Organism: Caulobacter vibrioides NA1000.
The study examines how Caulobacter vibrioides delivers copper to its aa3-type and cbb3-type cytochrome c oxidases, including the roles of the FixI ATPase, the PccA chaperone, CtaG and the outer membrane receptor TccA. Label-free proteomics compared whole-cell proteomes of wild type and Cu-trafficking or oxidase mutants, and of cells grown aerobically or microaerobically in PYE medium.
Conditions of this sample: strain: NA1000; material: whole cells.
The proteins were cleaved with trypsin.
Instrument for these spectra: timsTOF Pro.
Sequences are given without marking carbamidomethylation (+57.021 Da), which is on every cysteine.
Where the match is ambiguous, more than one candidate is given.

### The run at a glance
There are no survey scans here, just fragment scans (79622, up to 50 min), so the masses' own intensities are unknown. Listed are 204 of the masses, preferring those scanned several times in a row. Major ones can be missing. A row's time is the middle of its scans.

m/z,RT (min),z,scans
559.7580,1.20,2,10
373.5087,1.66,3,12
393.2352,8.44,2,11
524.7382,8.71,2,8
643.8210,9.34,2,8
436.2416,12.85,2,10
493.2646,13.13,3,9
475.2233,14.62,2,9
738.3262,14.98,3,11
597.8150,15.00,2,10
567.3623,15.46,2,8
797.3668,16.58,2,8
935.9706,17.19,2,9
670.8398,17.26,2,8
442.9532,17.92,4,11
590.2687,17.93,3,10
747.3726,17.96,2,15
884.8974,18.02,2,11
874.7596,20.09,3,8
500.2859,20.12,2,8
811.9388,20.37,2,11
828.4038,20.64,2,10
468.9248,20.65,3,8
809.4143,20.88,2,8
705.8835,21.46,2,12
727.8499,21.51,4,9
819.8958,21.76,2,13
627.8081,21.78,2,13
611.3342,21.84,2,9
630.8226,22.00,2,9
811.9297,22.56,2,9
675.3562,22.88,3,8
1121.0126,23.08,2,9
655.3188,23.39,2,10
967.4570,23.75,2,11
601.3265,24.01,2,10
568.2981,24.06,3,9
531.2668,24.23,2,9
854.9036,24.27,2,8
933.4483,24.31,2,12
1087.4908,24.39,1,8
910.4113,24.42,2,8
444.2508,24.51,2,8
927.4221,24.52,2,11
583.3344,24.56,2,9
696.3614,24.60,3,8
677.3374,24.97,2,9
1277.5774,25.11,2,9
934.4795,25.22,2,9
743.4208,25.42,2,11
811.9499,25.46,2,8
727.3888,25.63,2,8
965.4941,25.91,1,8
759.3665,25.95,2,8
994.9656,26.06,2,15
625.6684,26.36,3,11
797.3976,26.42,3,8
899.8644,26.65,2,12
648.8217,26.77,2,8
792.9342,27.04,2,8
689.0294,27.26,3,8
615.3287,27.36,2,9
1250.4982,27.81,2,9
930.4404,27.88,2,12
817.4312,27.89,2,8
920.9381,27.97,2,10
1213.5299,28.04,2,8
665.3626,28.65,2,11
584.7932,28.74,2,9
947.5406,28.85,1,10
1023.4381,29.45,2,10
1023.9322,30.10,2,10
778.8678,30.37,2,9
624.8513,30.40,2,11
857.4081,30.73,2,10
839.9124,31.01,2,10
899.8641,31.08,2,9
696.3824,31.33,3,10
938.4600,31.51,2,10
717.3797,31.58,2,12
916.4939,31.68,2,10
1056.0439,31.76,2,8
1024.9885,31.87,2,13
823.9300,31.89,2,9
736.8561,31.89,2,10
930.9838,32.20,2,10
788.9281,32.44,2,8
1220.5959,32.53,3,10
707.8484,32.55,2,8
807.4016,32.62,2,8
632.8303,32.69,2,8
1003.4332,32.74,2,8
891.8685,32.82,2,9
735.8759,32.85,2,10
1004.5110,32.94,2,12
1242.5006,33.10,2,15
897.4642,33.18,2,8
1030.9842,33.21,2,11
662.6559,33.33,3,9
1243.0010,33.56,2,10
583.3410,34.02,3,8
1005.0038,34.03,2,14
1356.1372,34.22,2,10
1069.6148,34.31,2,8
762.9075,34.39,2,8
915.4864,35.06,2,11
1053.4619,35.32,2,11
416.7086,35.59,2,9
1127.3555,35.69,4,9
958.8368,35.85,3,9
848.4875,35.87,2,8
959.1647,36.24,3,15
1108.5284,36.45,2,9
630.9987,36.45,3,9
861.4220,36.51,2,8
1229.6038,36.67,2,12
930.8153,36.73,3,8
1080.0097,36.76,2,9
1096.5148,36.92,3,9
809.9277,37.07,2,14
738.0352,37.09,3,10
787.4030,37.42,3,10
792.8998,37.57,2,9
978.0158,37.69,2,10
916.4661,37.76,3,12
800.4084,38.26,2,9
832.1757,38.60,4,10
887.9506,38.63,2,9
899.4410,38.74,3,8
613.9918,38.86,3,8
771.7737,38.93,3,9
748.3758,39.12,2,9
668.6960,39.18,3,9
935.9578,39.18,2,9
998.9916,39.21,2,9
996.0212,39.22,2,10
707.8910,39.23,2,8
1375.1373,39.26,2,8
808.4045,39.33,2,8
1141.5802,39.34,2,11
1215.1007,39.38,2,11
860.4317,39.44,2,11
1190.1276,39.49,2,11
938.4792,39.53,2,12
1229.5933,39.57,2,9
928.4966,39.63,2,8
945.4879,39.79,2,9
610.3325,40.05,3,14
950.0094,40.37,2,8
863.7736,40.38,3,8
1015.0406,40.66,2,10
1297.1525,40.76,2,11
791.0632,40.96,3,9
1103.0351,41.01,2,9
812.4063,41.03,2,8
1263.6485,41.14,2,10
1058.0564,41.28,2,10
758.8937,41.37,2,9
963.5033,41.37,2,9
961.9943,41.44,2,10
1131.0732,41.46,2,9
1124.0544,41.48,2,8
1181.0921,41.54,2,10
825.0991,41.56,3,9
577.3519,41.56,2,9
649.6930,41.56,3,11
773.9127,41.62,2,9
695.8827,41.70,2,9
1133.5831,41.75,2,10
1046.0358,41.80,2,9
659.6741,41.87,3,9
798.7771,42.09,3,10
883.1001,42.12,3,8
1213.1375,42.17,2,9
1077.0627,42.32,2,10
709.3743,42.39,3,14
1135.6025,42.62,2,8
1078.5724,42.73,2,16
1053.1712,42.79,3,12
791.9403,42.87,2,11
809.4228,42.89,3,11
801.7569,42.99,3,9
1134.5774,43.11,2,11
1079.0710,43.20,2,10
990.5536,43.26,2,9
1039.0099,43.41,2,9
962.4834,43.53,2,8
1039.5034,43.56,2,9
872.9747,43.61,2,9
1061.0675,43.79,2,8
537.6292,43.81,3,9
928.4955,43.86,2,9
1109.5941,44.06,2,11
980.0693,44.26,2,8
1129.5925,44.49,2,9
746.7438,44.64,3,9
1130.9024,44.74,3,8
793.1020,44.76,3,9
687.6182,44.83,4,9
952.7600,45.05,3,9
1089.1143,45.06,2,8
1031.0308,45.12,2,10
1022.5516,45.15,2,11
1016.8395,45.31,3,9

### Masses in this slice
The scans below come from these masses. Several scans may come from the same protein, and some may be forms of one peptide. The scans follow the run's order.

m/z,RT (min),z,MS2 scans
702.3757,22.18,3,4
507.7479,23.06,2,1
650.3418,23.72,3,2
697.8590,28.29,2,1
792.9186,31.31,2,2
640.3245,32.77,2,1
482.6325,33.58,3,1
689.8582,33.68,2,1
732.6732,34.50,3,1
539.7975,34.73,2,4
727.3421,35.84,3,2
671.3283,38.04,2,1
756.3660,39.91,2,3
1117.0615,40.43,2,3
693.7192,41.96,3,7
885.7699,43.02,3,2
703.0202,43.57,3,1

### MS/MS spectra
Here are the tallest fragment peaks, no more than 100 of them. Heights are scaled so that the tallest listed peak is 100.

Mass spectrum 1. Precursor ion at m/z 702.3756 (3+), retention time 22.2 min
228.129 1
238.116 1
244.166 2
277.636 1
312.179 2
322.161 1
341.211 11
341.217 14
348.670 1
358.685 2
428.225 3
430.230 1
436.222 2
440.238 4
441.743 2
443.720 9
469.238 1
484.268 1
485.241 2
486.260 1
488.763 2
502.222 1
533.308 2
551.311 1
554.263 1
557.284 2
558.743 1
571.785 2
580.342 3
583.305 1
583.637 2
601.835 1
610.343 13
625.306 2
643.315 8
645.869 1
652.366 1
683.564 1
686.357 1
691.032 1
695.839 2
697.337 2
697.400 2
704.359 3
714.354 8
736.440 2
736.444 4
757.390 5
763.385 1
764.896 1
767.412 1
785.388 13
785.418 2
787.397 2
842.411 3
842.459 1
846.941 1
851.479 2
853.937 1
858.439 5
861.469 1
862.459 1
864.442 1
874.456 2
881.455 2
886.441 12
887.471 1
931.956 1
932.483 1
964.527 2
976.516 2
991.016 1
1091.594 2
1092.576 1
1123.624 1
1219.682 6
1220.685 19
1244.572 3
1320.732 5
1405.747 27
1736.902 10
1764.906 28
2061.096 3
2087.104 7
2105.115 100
Interpretation: RVGDGSAAATPGTLDRPAAPPK
Confidence: confident
Close rivals: n/a
Source protein: DNA polymerase I (polA, A0A0H3CCK5)
Annotation:
ion	m/z
y2 +PK	244.166
y3 +P	341.217
y6 +PAA	580.342
y7 +R	736.444
y8 +D	851.479
y10 2+ +TL	533.308
y12 +PG	1219.682
y12 2+	610.343
y13 +T	1320.732
y16 2+ +AAA	767.412
b4	428.225
b5 +G	485.241
b7 +SA	643.315
b7 2+	322.161
b8 +A	714.354
b9 +A	785.388
b10 +T	886.441
b10 2+	443.720
b16 2+	763.385
b19 +PAA	1764.906
y12-NH3 2+	601.835
y13-NH3 2+	652.366
b6-H2O	554.263
b6-H2O 2+	277.636
b7-H2O	625.306
b8-NH3	697.337
b8-H2O 2+	348.670
b19-NH3 2+	874.456
a8	686.357
a9	757.390
a10	858.439
a19	1736.902
p	2105.115

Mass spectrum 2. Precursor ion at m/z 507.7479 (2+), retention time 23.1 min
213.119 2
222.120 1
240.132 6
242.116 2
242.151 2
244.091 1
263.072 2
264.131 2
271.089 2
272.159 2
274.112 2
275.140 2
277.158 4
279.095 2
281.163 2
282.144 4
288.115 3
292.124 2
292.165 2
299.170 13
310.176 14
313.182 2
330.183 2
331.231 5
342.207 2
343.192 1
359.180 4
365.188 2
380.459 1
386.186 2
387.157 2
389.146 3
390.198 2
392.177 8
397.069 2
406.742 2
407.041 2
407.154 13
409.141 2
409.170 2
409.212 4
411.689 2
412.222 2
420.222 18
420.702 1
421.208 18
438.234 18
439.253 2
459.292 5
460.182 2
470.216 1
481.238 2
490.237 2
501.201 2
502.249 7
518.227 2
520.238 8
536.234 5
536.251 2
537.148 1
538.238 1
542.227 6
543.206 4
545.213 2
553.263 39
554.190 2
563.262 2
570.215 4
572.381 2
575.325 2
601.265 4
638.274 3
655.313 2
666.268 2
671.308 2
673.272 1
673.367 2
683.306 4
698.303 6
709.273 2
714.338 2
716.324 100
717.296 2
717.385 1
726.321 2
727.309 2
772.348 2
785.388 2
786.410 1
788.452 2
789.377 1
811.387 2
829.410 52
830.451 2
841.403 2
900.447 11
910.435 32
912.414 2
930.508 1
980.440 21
Interpretation: NALYDQYK
Confidence: confident
Close rivals: n/a
Source protein: DNA polymerase I (polA, A0A0H3CCK5)
Annotation:
ion	m/z
y2 +YK	310.176
y3 +Q	438.234
y4 +D	553.263
y5 +Y	716.324
y6 +L	829.410
y7 +A	900.447
b3 +NAL	299.170
y2-H2O	292.165
y3-H2O	420.222
y3-NH3	421.208
y4-NH3	536.234
b3-H2O	281.163
b3-NH3	282.144
internal DQ	244.091
internal YD	279.095
internal YDQ	407.154
internal LYDQ	520.238
internal YDQY	570.215

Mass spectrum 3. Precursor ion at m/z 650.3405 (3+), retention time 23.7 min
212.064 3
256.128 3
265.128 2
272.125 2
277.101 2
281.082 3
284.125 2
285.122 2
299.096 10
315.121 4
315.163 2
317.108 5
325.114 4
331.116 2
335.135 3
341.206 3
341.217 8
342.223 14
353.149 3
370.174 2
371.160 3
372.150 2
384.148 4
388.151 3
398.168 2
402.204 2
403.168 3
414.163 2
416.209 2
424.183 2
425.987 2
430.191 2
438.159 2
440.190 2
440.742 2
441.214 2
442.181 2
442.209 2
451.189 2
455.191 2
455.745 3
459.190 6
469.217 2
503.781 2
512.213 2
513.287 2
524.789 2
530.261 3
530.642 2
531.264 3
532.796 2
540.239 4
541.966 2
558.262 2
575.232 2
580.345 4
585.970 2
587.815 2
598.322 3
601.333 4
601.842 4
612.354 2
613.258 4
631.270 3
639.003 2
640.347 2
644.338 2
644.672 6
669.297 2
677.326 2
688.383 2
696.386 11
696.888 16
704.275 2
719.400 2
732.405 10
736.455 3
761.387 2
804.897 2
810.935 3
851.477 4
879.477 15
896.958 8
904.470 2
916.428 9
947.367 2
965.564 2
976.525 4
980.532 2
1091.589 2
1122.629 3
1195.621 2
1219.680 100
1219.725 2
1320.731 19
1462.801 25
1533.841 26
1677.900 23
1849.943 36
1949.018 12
Against scan 1, this peptide measures about 156.11 Da lighter. Recurring here: that scan's y3, y6, y7, y8, y12 and y13. Shifted by that mass: that scan's b4 to 272.125 (b3 here), b8 to 558.262 (b7 here).
Interpretation: VGDGSAAATPGTLDRPAAPPK
Confidence: confident
Close rivals: n/a
Source protein: DNA polymerase I (polA, A0A0H3CCK5)
Annotation:
ion	m/z
y3 +PPK	341.217
y6 +PAA	580.345
y7 +R	736.455
y8 +D	851.477
y11 +GTL	1122.629
y12 +P	1219.680
y13 +T	1320.731
y14 2+ +A	696.386
y15 +A	1462.801
y16 +A	1533.841
y17 2+ +S	810.935
y18 +G	1677.900
y19 2+ +D	896.958
y20 +G	1849.943
b3 +VGD	272.125
b7	558.262
b18 2+	804.897
y10-NH3 2+	524.789
y12-H2O 2+	601.333
b5-H2O	398.168
b7-H2O	540.239
a7	530.261
p-H2O 3+	644.338
p-NH3 3+	644.672
p	1949.018
internal TPG	256.128
internal GDGS	317.108
y14 2+ iso1	696.888

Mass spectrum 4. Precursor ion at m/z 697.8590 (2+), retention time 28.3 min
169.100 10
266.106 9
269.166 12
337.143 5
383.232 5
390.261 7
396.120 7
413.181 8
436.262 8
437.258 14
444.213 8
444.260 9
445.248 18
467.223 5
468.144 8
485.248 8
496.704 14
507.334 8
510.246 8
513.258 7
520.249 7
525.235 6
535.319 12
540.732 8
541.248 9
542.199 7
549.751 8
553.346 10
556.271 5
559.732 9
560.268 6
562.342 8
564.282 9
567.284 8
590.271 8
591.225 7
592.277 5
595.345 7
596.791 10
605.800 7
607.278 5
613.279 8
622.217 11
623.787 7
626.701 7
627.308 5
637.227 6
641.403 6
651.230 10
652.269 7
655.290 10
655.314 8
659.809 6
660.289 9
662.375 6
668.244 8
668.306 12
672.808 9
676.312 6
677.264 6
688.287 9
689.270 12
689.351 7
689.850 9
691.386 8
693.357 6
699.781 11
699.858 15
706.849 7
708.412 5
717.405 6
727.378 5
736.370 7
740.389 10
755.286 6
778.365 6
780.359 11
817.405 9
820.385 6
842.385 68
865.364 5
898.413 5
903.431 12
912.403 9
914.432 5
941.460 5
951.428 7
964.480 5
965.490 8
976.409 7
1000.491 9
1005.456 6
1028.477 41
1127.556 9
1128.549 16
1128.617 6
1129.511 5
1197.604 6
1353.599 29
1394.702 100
Interpretation: APVVSVSYM(+15.99)GAAAR
Confidence: confident
Close rivals: n/a
Source protein: DNA polymerase I (polA, A0A0H3CCK5)
Annotation:
ion	m/z
y5	445.248
y6 +M(+15.99)	592.277
y8 +SY	842.385
y9 +V	941.460
y10 +S	1028.477
y11 +V	1127.556
y11 2+	564.282
b2 +AP	169.100
y8-NH3 2+	413.181
b5-H2O	436.262
b6-H2O	535.319
p-NH3 2+	689.351
p-NH3 2+ iso1	689.850

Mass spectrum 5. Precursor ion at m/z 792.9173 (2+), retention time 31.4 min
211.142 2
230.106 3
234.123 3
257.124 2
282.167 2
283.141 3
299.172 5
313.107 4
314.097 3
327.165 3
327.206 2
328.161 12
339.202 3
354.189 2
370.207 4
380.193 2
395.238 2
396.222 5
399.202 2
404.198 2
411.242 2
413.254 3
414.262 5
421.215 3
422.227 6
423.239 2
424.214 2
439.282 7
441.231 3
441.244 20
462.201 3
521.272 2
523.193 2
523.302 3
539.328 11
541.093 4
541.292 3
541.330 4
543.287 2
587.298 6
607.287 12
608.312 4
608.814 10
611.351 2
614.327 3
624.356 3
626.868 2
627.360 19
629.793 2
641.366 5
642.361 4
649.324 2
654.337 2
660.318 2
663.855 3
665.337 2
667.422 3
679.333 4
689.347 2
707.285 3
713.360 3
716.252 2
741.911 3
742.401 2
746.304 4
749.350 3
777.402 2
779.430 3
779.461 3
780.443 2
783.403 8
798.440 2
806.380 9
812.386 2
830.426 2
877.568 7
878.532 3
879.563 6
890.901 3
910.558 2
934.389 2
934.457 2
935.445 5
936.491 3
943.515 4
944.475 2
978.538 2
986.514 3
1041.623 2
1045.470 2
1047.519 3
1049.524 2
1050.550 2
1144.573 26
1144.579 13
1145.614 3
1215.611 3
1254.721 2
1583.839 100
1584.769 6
Interpretation: AAINAPIQGAAADVM(+15.99)R
Confidence: confident
Close rivals: n/a
Source protein: DNA polymerase I (polA, A0A0H3CCK5)
Annotation:
ion	m/z
y3 +VM(+15.99)R	421.215
y5 +AD	607.287
y7 +AA	749.350
y8 +G	806.380
y9 +Q	934.457
y10 +I	1047.519
y11 +P	1144.579
y12 +A	1215.611
y12 2+	608.312
y13 2+ +N	665.337
b4	370.207
b5 +A	441.244
b8 +PIQ	779.430
b11 +GAA	978.538
y3-NH3	404.198
y5-CH4SO	543.287
y6-CH4SO	614.327
y6-H2O	660.318
y14-NH3 2+	713.360
b5-H2O	423.239
b5-NH3	424.214
b6-NH3	521.272

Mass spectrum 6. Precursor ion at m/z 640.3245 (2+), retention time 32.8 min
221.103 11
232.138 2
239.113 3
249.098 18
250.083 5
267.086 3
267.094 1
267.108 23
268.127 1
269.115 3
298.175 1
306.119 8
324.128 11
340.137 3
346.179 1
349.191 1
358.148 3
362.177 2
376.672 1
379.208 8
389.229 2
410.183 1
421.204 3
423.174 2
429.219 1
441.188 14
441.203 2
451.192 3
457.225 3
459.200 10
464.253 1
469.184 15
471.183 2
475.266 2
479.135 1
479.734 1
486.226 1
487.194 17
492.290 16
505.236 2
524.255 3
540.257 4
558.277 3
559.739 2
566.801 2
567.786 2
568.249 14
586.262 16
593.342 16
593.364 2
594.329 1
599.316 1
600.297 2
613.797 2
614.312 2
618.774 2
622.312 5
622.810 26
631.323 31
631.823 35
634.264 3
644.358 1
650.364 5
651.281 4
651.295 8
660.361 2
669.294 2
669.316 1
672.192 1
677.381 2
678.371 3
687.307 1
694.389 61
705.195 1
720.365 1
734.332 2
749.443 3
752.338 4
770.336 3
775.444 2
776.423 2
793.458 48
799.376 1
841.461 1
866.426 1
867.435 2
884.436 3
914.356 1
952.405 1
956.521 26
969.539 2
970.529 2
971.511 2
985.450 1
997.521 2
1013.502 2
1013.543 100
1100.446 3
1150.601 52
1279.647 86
Interpretation: EHGYVTTIFGR
Confidence: confident
Close rivals: n/a
Source protein: DNA polymerase I (polA, A0A0H3CCK5)
Annotation:
ion	m/z
y2 +GR	232.138
y3 +F	379.208
y4 +I	492.290
y5 +T	593.342
y6 +T	694.389
y7 +V	793.458
y8 +Y	956.521
y9 +G	1013.543
y10 +H	1150.601
b2 +EH	267.108
b3 +G	324.128
b4 +Y	487.194
b5 +V	586.262
b6 +T	687.307
y4-NH3	475.266
y7-H2O	775.444
y7-NH3	776.423
y10-H2O 2+	566.801
b2-H2O	249.098
b3-H2O	306.119
b4-H2O	469.184
b5-H2O	568.249
b6-H2O	669.294
a2	239.113
a4	459.200
p-H2O 2+	631.323
p	1279.647
internal HGY	358.148
p-H2O 2+ iso1	631.823

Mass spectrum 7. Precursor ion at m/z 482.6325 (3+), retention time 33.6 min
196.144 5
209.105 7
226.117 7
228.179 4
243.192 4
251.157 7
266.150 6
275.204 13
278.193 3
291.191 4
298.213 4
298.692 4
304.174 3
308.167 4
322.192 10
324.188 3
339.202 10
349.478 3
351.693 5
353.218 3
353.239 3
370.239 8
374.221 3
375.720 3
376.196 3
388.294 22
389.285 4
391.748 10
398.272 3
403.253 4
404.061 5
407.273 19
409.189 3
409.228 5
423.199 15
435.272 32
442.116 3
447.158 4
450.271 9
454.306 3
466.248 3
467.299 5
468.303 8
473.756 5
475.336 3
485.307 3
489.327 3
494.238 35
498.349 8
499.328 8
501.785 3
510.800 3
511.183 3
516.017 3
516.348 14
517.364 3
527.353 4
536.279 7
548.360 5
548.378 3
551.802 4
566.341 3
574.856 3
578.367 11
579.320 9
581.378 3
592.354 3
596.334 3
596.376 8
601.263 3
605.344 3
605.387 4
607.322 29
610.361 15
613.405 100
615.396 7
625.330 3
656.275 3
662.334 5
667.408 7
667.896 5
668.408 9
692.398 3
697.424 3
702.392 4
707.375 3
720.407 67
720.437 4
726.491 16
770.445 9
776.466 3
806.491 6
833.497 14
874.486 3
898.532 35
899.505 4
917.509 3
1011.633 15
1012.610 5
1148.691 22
Interpretation: LLAHIGDIPQLKK
Confidence: confident
Close rivals: n/a
Source protein: DNA polymerase I (polA, A0A0H3CCK5)
Annotation:
ion	m/z
y2 +KK	275.204
y3 +L	388.294
y4 +Q	516.348
y5 +P	613.405
y6 +I	726.491
y8 +GD	898.532
y9 +I	1011.633
y10 +H	1148.691
y11 2+ +A	610.361
b3 +LLA	298.213
b4 +H	435.272
b5 +I	548.360
b6 +G	605.387
b7 +D	720.407
b8 +I	833.497
y4-NH3	499.328
y5-NH3	596.376
y5-NH3 2+	298.692
b7-H2O	702.392
internal AH	209.105
internal IPQ	339.202
internal HIGD	423.199
internal PQLK	467.299

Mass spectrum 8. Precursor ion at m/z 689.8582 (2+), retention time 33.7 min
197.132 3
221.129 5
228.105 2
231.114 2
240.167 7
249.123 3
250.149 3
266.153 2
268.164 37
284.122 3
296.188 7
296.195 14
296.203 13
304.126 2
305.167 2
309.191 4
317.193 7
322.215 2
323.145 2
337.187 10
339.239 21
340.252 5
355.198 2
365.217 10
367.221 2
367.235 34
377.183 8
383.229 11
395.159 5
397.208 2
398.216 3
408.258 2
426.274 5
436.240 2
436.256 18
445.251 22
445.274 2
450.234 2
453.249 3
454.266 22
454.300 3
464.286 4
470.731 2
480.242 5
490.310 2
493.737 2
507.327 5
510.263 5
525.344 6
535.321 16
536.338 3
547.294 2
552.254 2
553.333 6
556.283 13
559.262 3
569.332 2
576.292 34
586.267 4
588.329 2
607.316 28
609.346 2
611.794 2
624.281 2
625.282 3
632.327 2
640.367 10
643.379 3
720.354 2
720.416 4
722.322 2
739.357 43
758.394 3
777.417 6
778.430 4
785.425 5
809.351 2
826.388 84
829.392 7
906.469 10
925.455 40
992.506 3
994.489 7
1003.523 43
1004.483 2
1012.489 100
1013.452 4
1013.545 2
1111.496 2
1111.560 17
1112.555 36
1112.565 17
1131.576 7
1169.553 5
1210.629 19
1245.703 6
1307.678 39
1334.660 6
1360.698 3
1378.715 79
Against scan 4, this peptide measures about 16.00 Da lighter. Recurring here: scan 4's y5. Moved by the same mass, divided by the ion's charge: scan 4's y8 to 826.388, y9 to 925.455, y10 to 1012.489, y11 to 1111.560, y11 2+ to 556.283.
Interpretation: APVVSVSYMGAAAR
Confidence: confident
Close rivals: n/a
Source protein: DNA polymerase I (polA, A0A0H3CCK5)
Annotation:
ion	m/z
y3 +AAR	317.193
y5 +GA	445.251
y6 +M	576.292
y7 +Y	739.357
y8 +S	826.388
y9 +V	925.455
y10 +S	1012.489
y11 +V	1111.560
y11 2+	556.283
y12 +V	1210.629
y13 +P	1307.678
b3 +APV	268.164
b4 +V	367.235
b5 +S	454.266
b6 +V	553.333
b7 +S	640.367
y6-NH3	559.262
y7-NH3	722.322
b5-H2O	436.256
b6-H2O	535.321
b8-H2O	785.425
a3	240.167
a4	339.239
a5	426.274
p	1378.715
internal PVV	296.195
internal PVVS	383.229
internal PVVSVS	569.332
y11 iso1	1112.565
Probably co-isolated: TFQPEGLPAYTR (2+, m/z 690.36): b2 249.123, b3 377.183, y4 510.263, y5 607.316, y8 906.469, y9 1003.523, y10 1131.576

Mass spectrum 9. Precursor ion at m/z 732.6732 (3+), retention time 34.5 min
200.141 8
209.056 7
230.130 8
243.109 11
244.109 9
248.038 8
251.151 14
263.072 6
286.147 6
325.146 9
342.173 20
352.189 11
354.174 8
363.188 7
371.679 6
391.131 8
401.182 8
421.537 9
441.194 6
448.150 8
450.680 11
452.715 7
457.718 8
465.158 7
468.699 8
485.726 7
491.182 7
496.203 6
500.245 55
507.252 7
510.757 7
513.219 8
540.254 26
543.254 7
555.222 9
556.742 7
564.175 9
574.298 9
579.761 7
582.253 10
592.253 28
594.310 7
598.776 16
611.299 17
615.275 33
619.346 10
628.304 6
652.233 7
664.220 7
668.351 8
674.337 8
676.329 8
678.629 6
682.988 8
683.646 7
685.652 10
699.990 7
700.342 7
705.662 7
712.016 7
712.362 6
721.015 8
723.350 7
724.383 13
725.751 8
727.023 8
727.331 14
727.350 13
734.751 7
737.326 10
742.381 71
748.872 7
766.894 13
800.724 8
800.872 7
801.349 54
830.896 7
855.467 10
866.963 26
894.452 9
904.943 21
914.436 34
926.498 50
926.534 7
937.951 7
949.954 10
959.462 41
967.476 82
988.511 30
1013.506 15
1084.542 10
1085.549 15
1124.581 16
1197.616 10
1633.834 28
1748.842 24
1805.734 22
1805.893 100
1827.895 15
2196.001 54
Interpretation: DM(+15.99)QGDTPTHLAVIWDHSEK
Confidence: confident
Close rivals: n/a
Source protein: DNA polymerase I (polA, A0A0H3CCK5)
Annotation:
ion	m/z
y3 +SEK	363.188
y4 +H	500.245
y5 +D	615.275
y6 +W	801.349
y6 2+	401.182
y7 +I	914.436
y7 2+	457.718
y8 +V	1013.506
y8 2+	507.252
y9 +A	1084.542
y10 +L	1197.616
y13 2+ +PTH	766.894
y14 +T	1633.834
y15 +D	1748.842
y16 +G	1805.893
y17 2+ +Q	967.476
b2 +DM(+15.99)	263.072
b3 +Q	391.131
b4 +G	448.150
b6 +DT	664.220
b10 2+	556.742
b11 2+ +A	592.253
y16-H2O 2+	894.452
b9-H2O 2+	491.182
p	2196.001

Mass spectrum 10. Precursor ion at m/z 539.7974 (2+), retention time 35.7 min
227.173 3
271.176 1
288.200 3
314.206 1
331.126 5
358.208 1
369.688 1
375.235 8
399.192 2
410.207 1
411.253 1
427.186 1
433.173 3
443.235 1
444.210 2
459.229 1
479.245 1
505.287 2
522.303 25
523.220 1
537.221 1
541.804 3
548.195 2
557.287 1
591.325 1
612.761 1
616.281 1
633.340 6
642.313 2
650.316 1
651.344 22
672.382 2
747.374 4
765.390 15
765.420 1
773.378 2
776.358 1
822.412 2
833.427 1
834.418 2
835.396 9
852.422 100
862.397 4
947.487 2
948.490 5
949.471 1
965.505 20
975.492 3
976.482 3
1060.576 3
Interpretation: LLSNEFSLR
Confidence: confident
Close rivals: n/a
Source protein: DNA polymerase I (polA, A0A0H3CCK5)
Annotation:
ion	m/z
y2 +LR	288.200
y3 +S	375.235
y4 +F	522.303
y5 +E	651.344
y6 +N	765.390
y7 +S	852.422
y8 +L	965.505
b2 +LL	227.173
b3 +S	314.206
b5 +NE	557.287
y2-NH3	271.176
y3-NH3	358.208
y5-H2O	633.340
y6-H2O	747.374
y7-H2O	834.418
y7-NH3	835.396
y8-H2O	947.487
y8-NH3	948.490
b7-H2O	773.378
internal SNE	331.126
internal LSNE	444.210

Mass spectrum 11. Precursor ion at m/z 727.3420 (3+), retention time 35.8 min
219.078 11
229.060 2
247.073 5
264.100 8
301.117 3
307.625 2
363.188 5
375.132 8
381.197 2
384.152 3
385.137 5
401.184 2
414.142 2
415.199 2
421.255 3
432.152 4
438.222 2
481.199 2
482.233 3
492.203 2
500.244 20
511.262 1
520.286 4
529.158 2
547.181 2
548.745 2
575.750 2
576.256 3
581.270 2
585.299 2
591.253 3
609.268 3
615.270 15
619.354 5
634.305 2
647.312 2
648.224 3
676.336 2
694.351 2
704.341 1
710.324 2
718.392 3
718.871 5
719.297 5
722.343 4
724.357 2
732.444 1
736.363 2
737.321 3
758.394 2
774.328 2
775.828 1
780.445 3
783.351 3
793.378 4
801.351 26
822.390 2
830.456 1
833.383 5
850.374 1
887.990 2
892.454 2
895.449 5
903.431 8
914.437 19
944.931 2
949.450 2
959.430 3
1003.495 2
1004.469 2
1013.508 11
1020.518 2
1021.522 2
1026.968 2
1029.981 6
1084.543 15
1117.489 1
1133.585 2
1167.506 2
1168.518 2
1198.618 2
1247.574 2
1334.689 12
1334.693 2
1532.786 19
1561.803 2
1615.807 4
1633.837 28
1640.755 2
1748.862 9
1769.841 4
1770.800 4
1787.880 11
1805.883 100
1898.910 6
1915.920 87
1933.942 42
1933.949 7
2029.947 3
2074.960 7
Compared with scan 9, this peptide measures about 15.99 Da lighter. Shared peaks include scan 9's y6, y6 2+, y7, y8, y9, y14, y15 and y16. Moved by the same mass, divided by the ion's charge: that scan's b2 to 247.073, b3 to 375.132, b4 to 432.152, b6 to 648.224, b10 2+ to 548.745.
Interpretation: DMQGDTPTHLAVIWDHSEK
Confidence: confident
Close rivals: n/a
Source protein: DNA polymerase I (polA, A0A0H3CCK5)
Annotation:
ion	m/z
y3 +SEK	363.188
y4 +H	500.244
y5 +D	615.270
y6 +W	801.351
y6 2+	401.184
y7 +I	914.437
y8 +V	1013.508
y9 +A	1084.543
y11 +HL	1334.689
y13 +PT	1532.786
y14 +T	1633.837
y15 +D	1748.862
y16 +G	1805.883
y16 2+	903.431
y17 +Q	1933.942
b2 +DM	247.073
b3 +Q	375.132
b4 +G	432.152
b5 +D	547.181
b6 +T	648.224
b9 2+ +PTH	492.203
b10 2+ +L	548.745
b11 +A	1167.506
y4-H2O	482.233
y6-H2O	783.351
y13-NH3 2+	758.394
y14-H2O	1615.807
y16-H2O	1787.880
y17-H2O	1915.920
b2-H2O	229.060
b4-H2O	414.142
b11-NH3 2+	575.750
a2	219.078
internal QGD	301.117
internal IWD	415.199
internal HLAV	421.255
internal PTHLA	520.286
internal PTHLAV	619.354
b11 iso1	1168.518

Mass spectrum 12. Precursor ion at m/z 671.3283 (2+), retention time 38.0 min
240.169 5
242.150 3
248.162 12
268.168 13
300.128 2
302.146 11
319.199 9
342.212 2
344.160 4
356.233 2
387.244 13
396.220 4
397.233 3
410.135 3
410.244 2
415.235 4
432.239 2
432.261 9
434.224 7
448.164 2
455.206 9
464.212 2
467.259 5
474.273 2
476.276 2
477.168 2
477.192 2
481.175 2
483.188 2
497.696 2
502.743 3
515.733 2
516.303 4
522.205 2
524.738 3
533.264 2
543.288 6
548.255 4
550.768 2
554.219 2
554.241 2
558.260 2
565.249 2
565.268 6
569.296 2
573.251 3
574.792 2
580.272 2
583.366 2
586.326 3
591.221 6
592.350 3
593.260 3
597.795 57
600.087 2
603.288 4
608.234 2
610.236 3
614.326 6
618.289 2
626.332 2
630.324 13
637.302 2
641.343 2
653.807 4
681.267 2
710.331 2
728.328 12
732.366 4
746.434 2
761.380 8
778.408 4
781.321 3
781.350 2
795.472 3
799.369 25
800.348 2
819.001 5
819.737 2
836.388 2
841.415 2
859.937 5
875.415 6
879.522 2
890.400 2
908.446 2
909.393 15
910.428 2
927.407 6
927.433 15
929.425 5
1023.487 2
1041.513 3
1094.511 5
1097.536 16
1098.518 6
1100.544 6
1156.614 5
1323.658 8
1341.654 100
Interpretation: FPGIQAYMDATK
Confidence: confident
Close rivals: n/a
Source protein: DNA polymerase I (polA, A0A0H3CCK5)
Annotation:
ion	m/z
y2 +TK	248.162
y3 +A	319.199
y4 +D	434.224
y5 +M	565.268
y6 +Y	728.328
y7 +A	799.369
y8 +Q	927.433
y8 2+	464.212
y10 +GI	1097.536
y11 2+ +P	597.795
b3 +FPG	302.146
b4 +I	415.235
b5 +Q	543.288
b6 +A	614.326
b8 +YM	908.446
b10 +DA	1094.511
y6-H2O	710.331
y7-H2O	781.350
y8-H2O 2+	455.206
y9-NH3	1023.487
p	1341.654
internal PGI	268.168
internal AYMD	481.175
internal PGIQAY	630.324

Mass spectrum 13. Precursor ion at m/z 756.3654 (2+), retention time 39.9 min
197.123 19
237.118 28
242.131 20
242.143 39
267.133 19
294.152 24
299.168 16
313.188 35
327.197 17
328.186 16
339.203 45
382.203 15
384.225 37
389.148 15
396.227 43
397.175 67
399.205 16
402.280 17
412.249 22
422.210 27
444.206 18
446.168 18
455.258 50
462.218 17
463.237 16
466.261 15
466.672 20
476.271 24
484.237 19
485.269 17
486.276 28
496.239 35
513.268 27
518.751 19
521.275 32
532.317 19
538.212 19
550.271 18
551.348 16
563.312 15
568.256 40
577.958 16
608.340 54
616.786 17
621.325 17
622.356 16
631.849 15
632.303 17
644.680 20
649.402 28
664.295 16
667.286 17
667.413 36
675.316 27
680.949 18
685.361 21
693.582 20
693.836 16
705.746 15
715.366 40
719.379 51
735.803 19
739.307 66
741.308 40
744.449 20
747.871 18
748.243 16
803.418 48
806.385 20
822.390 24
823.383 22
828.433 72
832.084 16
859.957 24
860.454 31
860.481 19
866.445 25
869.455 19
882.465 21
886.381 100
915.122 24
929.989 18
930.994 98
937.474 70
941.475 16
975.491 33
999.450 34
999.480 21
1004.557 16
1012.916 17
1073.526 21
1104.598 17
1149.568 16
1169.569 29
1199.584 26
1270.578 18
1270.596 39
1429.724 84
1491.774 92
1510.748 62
Interpretation: QIGDVLFGEMQM(+15.99)K
Confidence: confident
Close rivals: n/a
Source protein: DNA polymerase I (polA, A0A0H3CCK5)
Annotation:
ion	m/z
y2 +M(+15.99)K	294.152
y3 +Q	422.210
y6 +GEM	739.307
y7 +F	886.381
y8 +L	999.450
y11 +GDV	1270.578
b3 +QIG	299.168
b5 +DV	513.268
y6-CH4SO	675.316
y10-CH4SO	1149.568
b4-NH3	397.175
b5-NH3	496.239
b6-H2O	608.340
b9-H2O	941.475
a5	485.269
Probably co-isolated: EAAATMAFGMEALAK (2+, m/z 756.37): b5 444.206, y7 719.379, y8 866.445, y11 1169.569

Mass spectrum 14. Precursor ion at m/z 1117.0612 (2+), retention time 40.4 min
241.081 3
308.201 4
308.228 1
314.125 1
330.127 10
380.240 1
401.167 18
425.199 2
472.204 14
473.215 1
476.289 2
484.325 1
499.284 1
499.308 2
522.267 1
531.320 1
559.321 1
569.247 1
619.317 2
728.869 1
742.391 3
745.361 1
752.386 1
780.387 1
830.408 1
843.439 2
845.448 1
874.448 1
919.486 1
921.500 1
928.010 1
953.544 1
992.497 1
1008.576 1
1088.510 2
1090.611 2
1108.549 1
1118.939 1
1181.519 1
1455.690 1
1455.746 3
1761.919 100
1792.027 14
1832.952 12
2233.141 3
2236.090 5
Interpretation: (+42.01)-TDAAAPPLPNASELTQDGPAVR
Confidence: fairly confident
Close rivals: n/a
Source protein: DNA polymerase I (polA, A0A0H3CCK5)
Annotation:
ion	m/z
y5	499.308
y7 +QD	742.391
y8 +T	843.439
y17	1761.919
y18 +A	1832.952
b3 +(+42.01)-TDA	330.127
b4 +A	401.167
b5 +A	472.204
b6 +P	569.247
b2-H2O	241.081
p-NH3 2+	1108.549

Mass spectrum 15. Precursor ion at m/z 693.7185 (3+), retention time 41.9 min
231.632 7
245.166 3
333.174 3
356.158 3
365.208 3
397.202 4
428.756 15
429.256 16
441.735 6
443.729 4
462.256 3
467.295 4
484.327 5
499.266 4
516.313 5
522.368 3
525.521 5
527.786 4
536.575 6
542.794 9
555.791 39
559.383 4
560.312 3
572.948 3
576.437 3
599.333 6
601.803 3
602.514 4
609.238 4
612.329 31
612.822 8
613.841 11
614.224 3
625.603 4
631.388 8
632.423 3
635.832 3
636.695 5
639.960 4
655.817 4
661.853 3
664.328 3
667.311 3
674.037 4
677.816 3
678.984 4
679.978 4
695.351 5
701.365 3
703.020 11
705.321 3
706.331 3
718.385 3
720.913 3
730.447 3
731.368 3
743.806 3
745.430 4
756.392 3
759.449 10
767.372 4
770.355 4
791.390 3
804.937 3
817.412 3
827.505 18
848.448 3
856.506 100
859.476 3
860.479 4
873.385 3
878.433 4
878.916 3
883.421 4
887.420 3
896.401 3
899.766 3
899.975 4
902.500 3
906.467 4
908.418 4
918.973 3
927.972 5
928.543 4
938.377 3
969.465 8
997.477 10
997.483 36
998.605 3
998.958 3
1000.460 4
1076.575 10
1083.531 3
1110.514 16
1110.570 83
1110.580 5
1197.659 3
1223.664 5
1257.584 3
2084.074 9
Interpretation: AHRPPPPEDLIPQFPLVR
Confidence: confident
Close rivals: n/a
Source protein: DNA polymerase I (polA, A0A0H3CCK5)
Annotation:
ion	m/z
y4	484.327
y5 +F	631.388
y6 +Q	759.449
y7 +P	856.506
y7 2+	428.756
b3 +AHR	365.208
b4 +P	462.256
b4 2+	231.632
b8 2+	441.735
b9 +D	997.483
b10 +L	1110.570
b10 2+	555.791
b11 +I	1223.664
b11 2+	612.329
y4-NH3	467.295

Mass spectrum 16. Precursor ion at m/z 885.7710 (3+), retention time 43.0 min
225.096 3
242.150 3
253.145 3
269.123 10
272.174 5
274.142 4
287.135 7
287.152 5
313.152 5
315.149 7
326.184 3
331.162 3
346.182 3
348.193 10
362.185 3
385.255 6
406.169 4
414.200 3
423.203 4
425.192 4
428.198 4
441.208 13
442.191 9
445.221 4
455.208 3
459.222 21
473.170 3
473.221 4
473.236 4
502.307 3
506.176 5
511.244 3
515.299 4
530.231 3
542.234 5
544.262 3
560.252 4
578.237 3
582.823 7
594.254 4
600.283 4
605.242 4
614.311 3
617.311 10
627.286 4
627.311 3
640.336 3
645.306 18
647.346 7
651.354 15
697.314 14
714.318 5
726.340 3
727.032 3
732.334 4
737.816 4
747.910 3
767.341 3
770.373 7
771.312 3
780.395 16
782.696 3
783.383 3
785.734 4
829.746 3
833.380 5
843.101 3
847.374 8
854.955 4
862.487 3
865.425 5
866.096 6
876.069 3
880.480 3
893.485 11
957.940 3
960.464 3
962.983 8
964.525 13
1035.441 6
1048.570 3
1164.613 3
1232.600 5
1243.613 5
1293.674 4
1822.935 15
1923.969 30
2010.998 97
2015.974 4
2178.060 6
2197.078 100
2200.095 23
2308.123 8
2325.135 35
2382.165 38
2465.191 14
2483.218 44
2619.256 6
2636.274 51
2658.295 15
Interpretation: TATGQWSTDSDVLESLALEHELPR
Confidence: confident
Close rivals: n/a
Source protein: DNA polymerase I (polA, A0A0H3CCK5)
Annotation:
ion	m/z
y2 +PR	272.174
y3 +L	385.255
y5 +HE	651.354
y5 2+	326.184
y6 +E	780.395
y7 +L	893.485
y8 +A	964.525
y10 2+ +SL	582.823
y11 +E	1293.674
y11 2+	647.346
y16	1822.935
y17 +T	1923.969
y18 +S	2010.998
y19 +W	2197.078
y20 +Q	2325.135
y21 +G	2382.165
y22 +T	2483.218
b3 +TAT	274.142
b4 +G	331.162
b5 +Q	459.222
b6 +W	645.306
b7 +S	732.334
b8 +T	833.380
b10 +DS	1035.441
y20-NH3	2308.123
y22-H2O	2465.191
b4-H2O	313.152
b5-H2O	441.208
b5-NH3	442.191
b6-H2O	627.286
b7-H2O	714.318
b23-NH3 2+	1232.600
internal TGQ-H2O	269.123
internal TGQ	287.135
internal QW-CO	287.152
internal QW	315.149

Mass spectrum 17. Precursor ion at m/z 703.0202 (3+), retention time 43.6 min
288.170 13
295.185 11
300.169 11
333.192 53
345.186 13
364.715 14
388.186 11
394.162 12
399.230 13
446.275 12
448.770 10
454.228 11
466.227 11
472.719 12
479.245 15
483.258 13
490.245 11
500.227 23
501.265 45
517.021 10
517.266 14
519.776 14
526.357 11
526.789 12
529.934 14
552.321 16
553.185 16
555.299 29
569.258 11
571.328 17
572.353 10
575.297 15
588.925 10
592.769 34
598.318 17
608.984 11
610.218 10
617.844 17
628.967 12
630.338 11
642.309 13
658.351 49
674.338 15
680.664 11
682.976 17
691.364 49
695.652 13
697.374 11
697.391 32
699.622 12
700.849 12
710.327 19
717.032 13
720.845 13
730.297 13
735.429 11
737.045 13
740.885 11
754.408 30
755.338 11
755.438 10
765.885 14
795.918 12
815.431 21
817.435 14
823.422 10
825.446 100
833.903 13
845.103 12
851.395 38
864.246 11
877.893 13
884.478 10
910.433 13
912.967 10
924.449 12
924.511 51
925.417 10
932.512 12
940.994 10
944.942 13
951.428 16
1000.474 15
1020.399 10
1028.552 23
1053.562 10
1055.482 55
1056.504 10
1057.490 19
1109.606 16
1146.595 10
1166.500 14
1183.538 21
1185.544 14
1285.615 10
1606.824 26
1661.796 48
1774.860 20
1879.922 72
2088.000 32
Interpretation: KSDGLPVGAVQGFCNMLWK
Confidence: confident
Close rivals: n/a
Source protein: DNA polymerase I (polA, A0A0H3CCK5)
Annotation:
ion	m/z
y2 +WK	333.192
y3 +L	446.275
y5 +NM	691.364
y6 +C	851.395
y8 +GF	1055.482
y9 +Q	1183.538
b4	388.186
b5 +L	501.265
b6 +P	598.318
b7 +V	697.391
b8 +G	754.408
b9 +A	825.446
b10 +V	924.511
b11 2+ +Q	526.789
b12 +G	1109.606
b12 2+	555.299
b16	1661.796
b17 +L	1774.860
y5-NH3	674.338
y9-NH3	1166.500
b5-H2O	483.258

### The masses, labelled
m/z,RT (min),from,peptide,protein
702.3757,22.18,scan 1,RVGDGSAAATPGTLDRPAAPPK,polA
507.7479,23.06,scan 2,NALYDQYK,polA
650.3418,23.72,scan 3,VGDGSAAATPGTLDRPAAPPK,polA
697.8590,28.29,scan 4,APVVSVSYM(+15.99)GAAAR,polA
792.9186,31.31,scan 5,AAINAPIQGAAADVM(+15.99)R,polA
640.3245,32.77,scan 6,EHGYVTTIFGR,polA
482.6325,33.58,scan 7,LLAHIGDIPQLKK,polA
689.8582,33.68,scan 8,APVVSVSYMGAAAR,polA
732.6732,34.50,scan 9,DM(+15.99)QGDTPTHLAVIWDHSEK,polA
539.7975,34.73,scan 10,LLSNEFSLR,polA
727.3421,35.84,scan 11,DMQGDTPTHLAVIWDHSEK,polA
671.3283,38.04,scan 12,FPGIQAYMDATK,polA
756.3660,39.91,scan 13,QIGDVLFGEMQM(+15.99)K,polA
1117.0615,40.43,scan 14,(+42.01)-TDAAAPPLPNASELTQDGPAVR,polA
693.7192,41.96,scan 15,AHRPPPPEDLIPQFPLVR,polA
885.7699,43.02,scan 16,TATGQWSTDSDVLESLALEHELPR,polA
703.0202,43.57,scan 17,KSDGLPVGAVQGFCNMLWK,polA

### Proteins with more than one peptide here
- Scans 1, 2, 3, 4, 5, 6, 7, 8, 9, 10, 11, 12, 13, 14, 15, 16 and 17: 15 peptides of DNA polymerase I (polA, A0A0H3CCK5). These scans cover residues 2-23, 46-64, 68-86, 90-115, 303-338, 585-593, 616-628, 633-656, 744-756, 826-837, 842-852 and 873-888 of its 963 residues.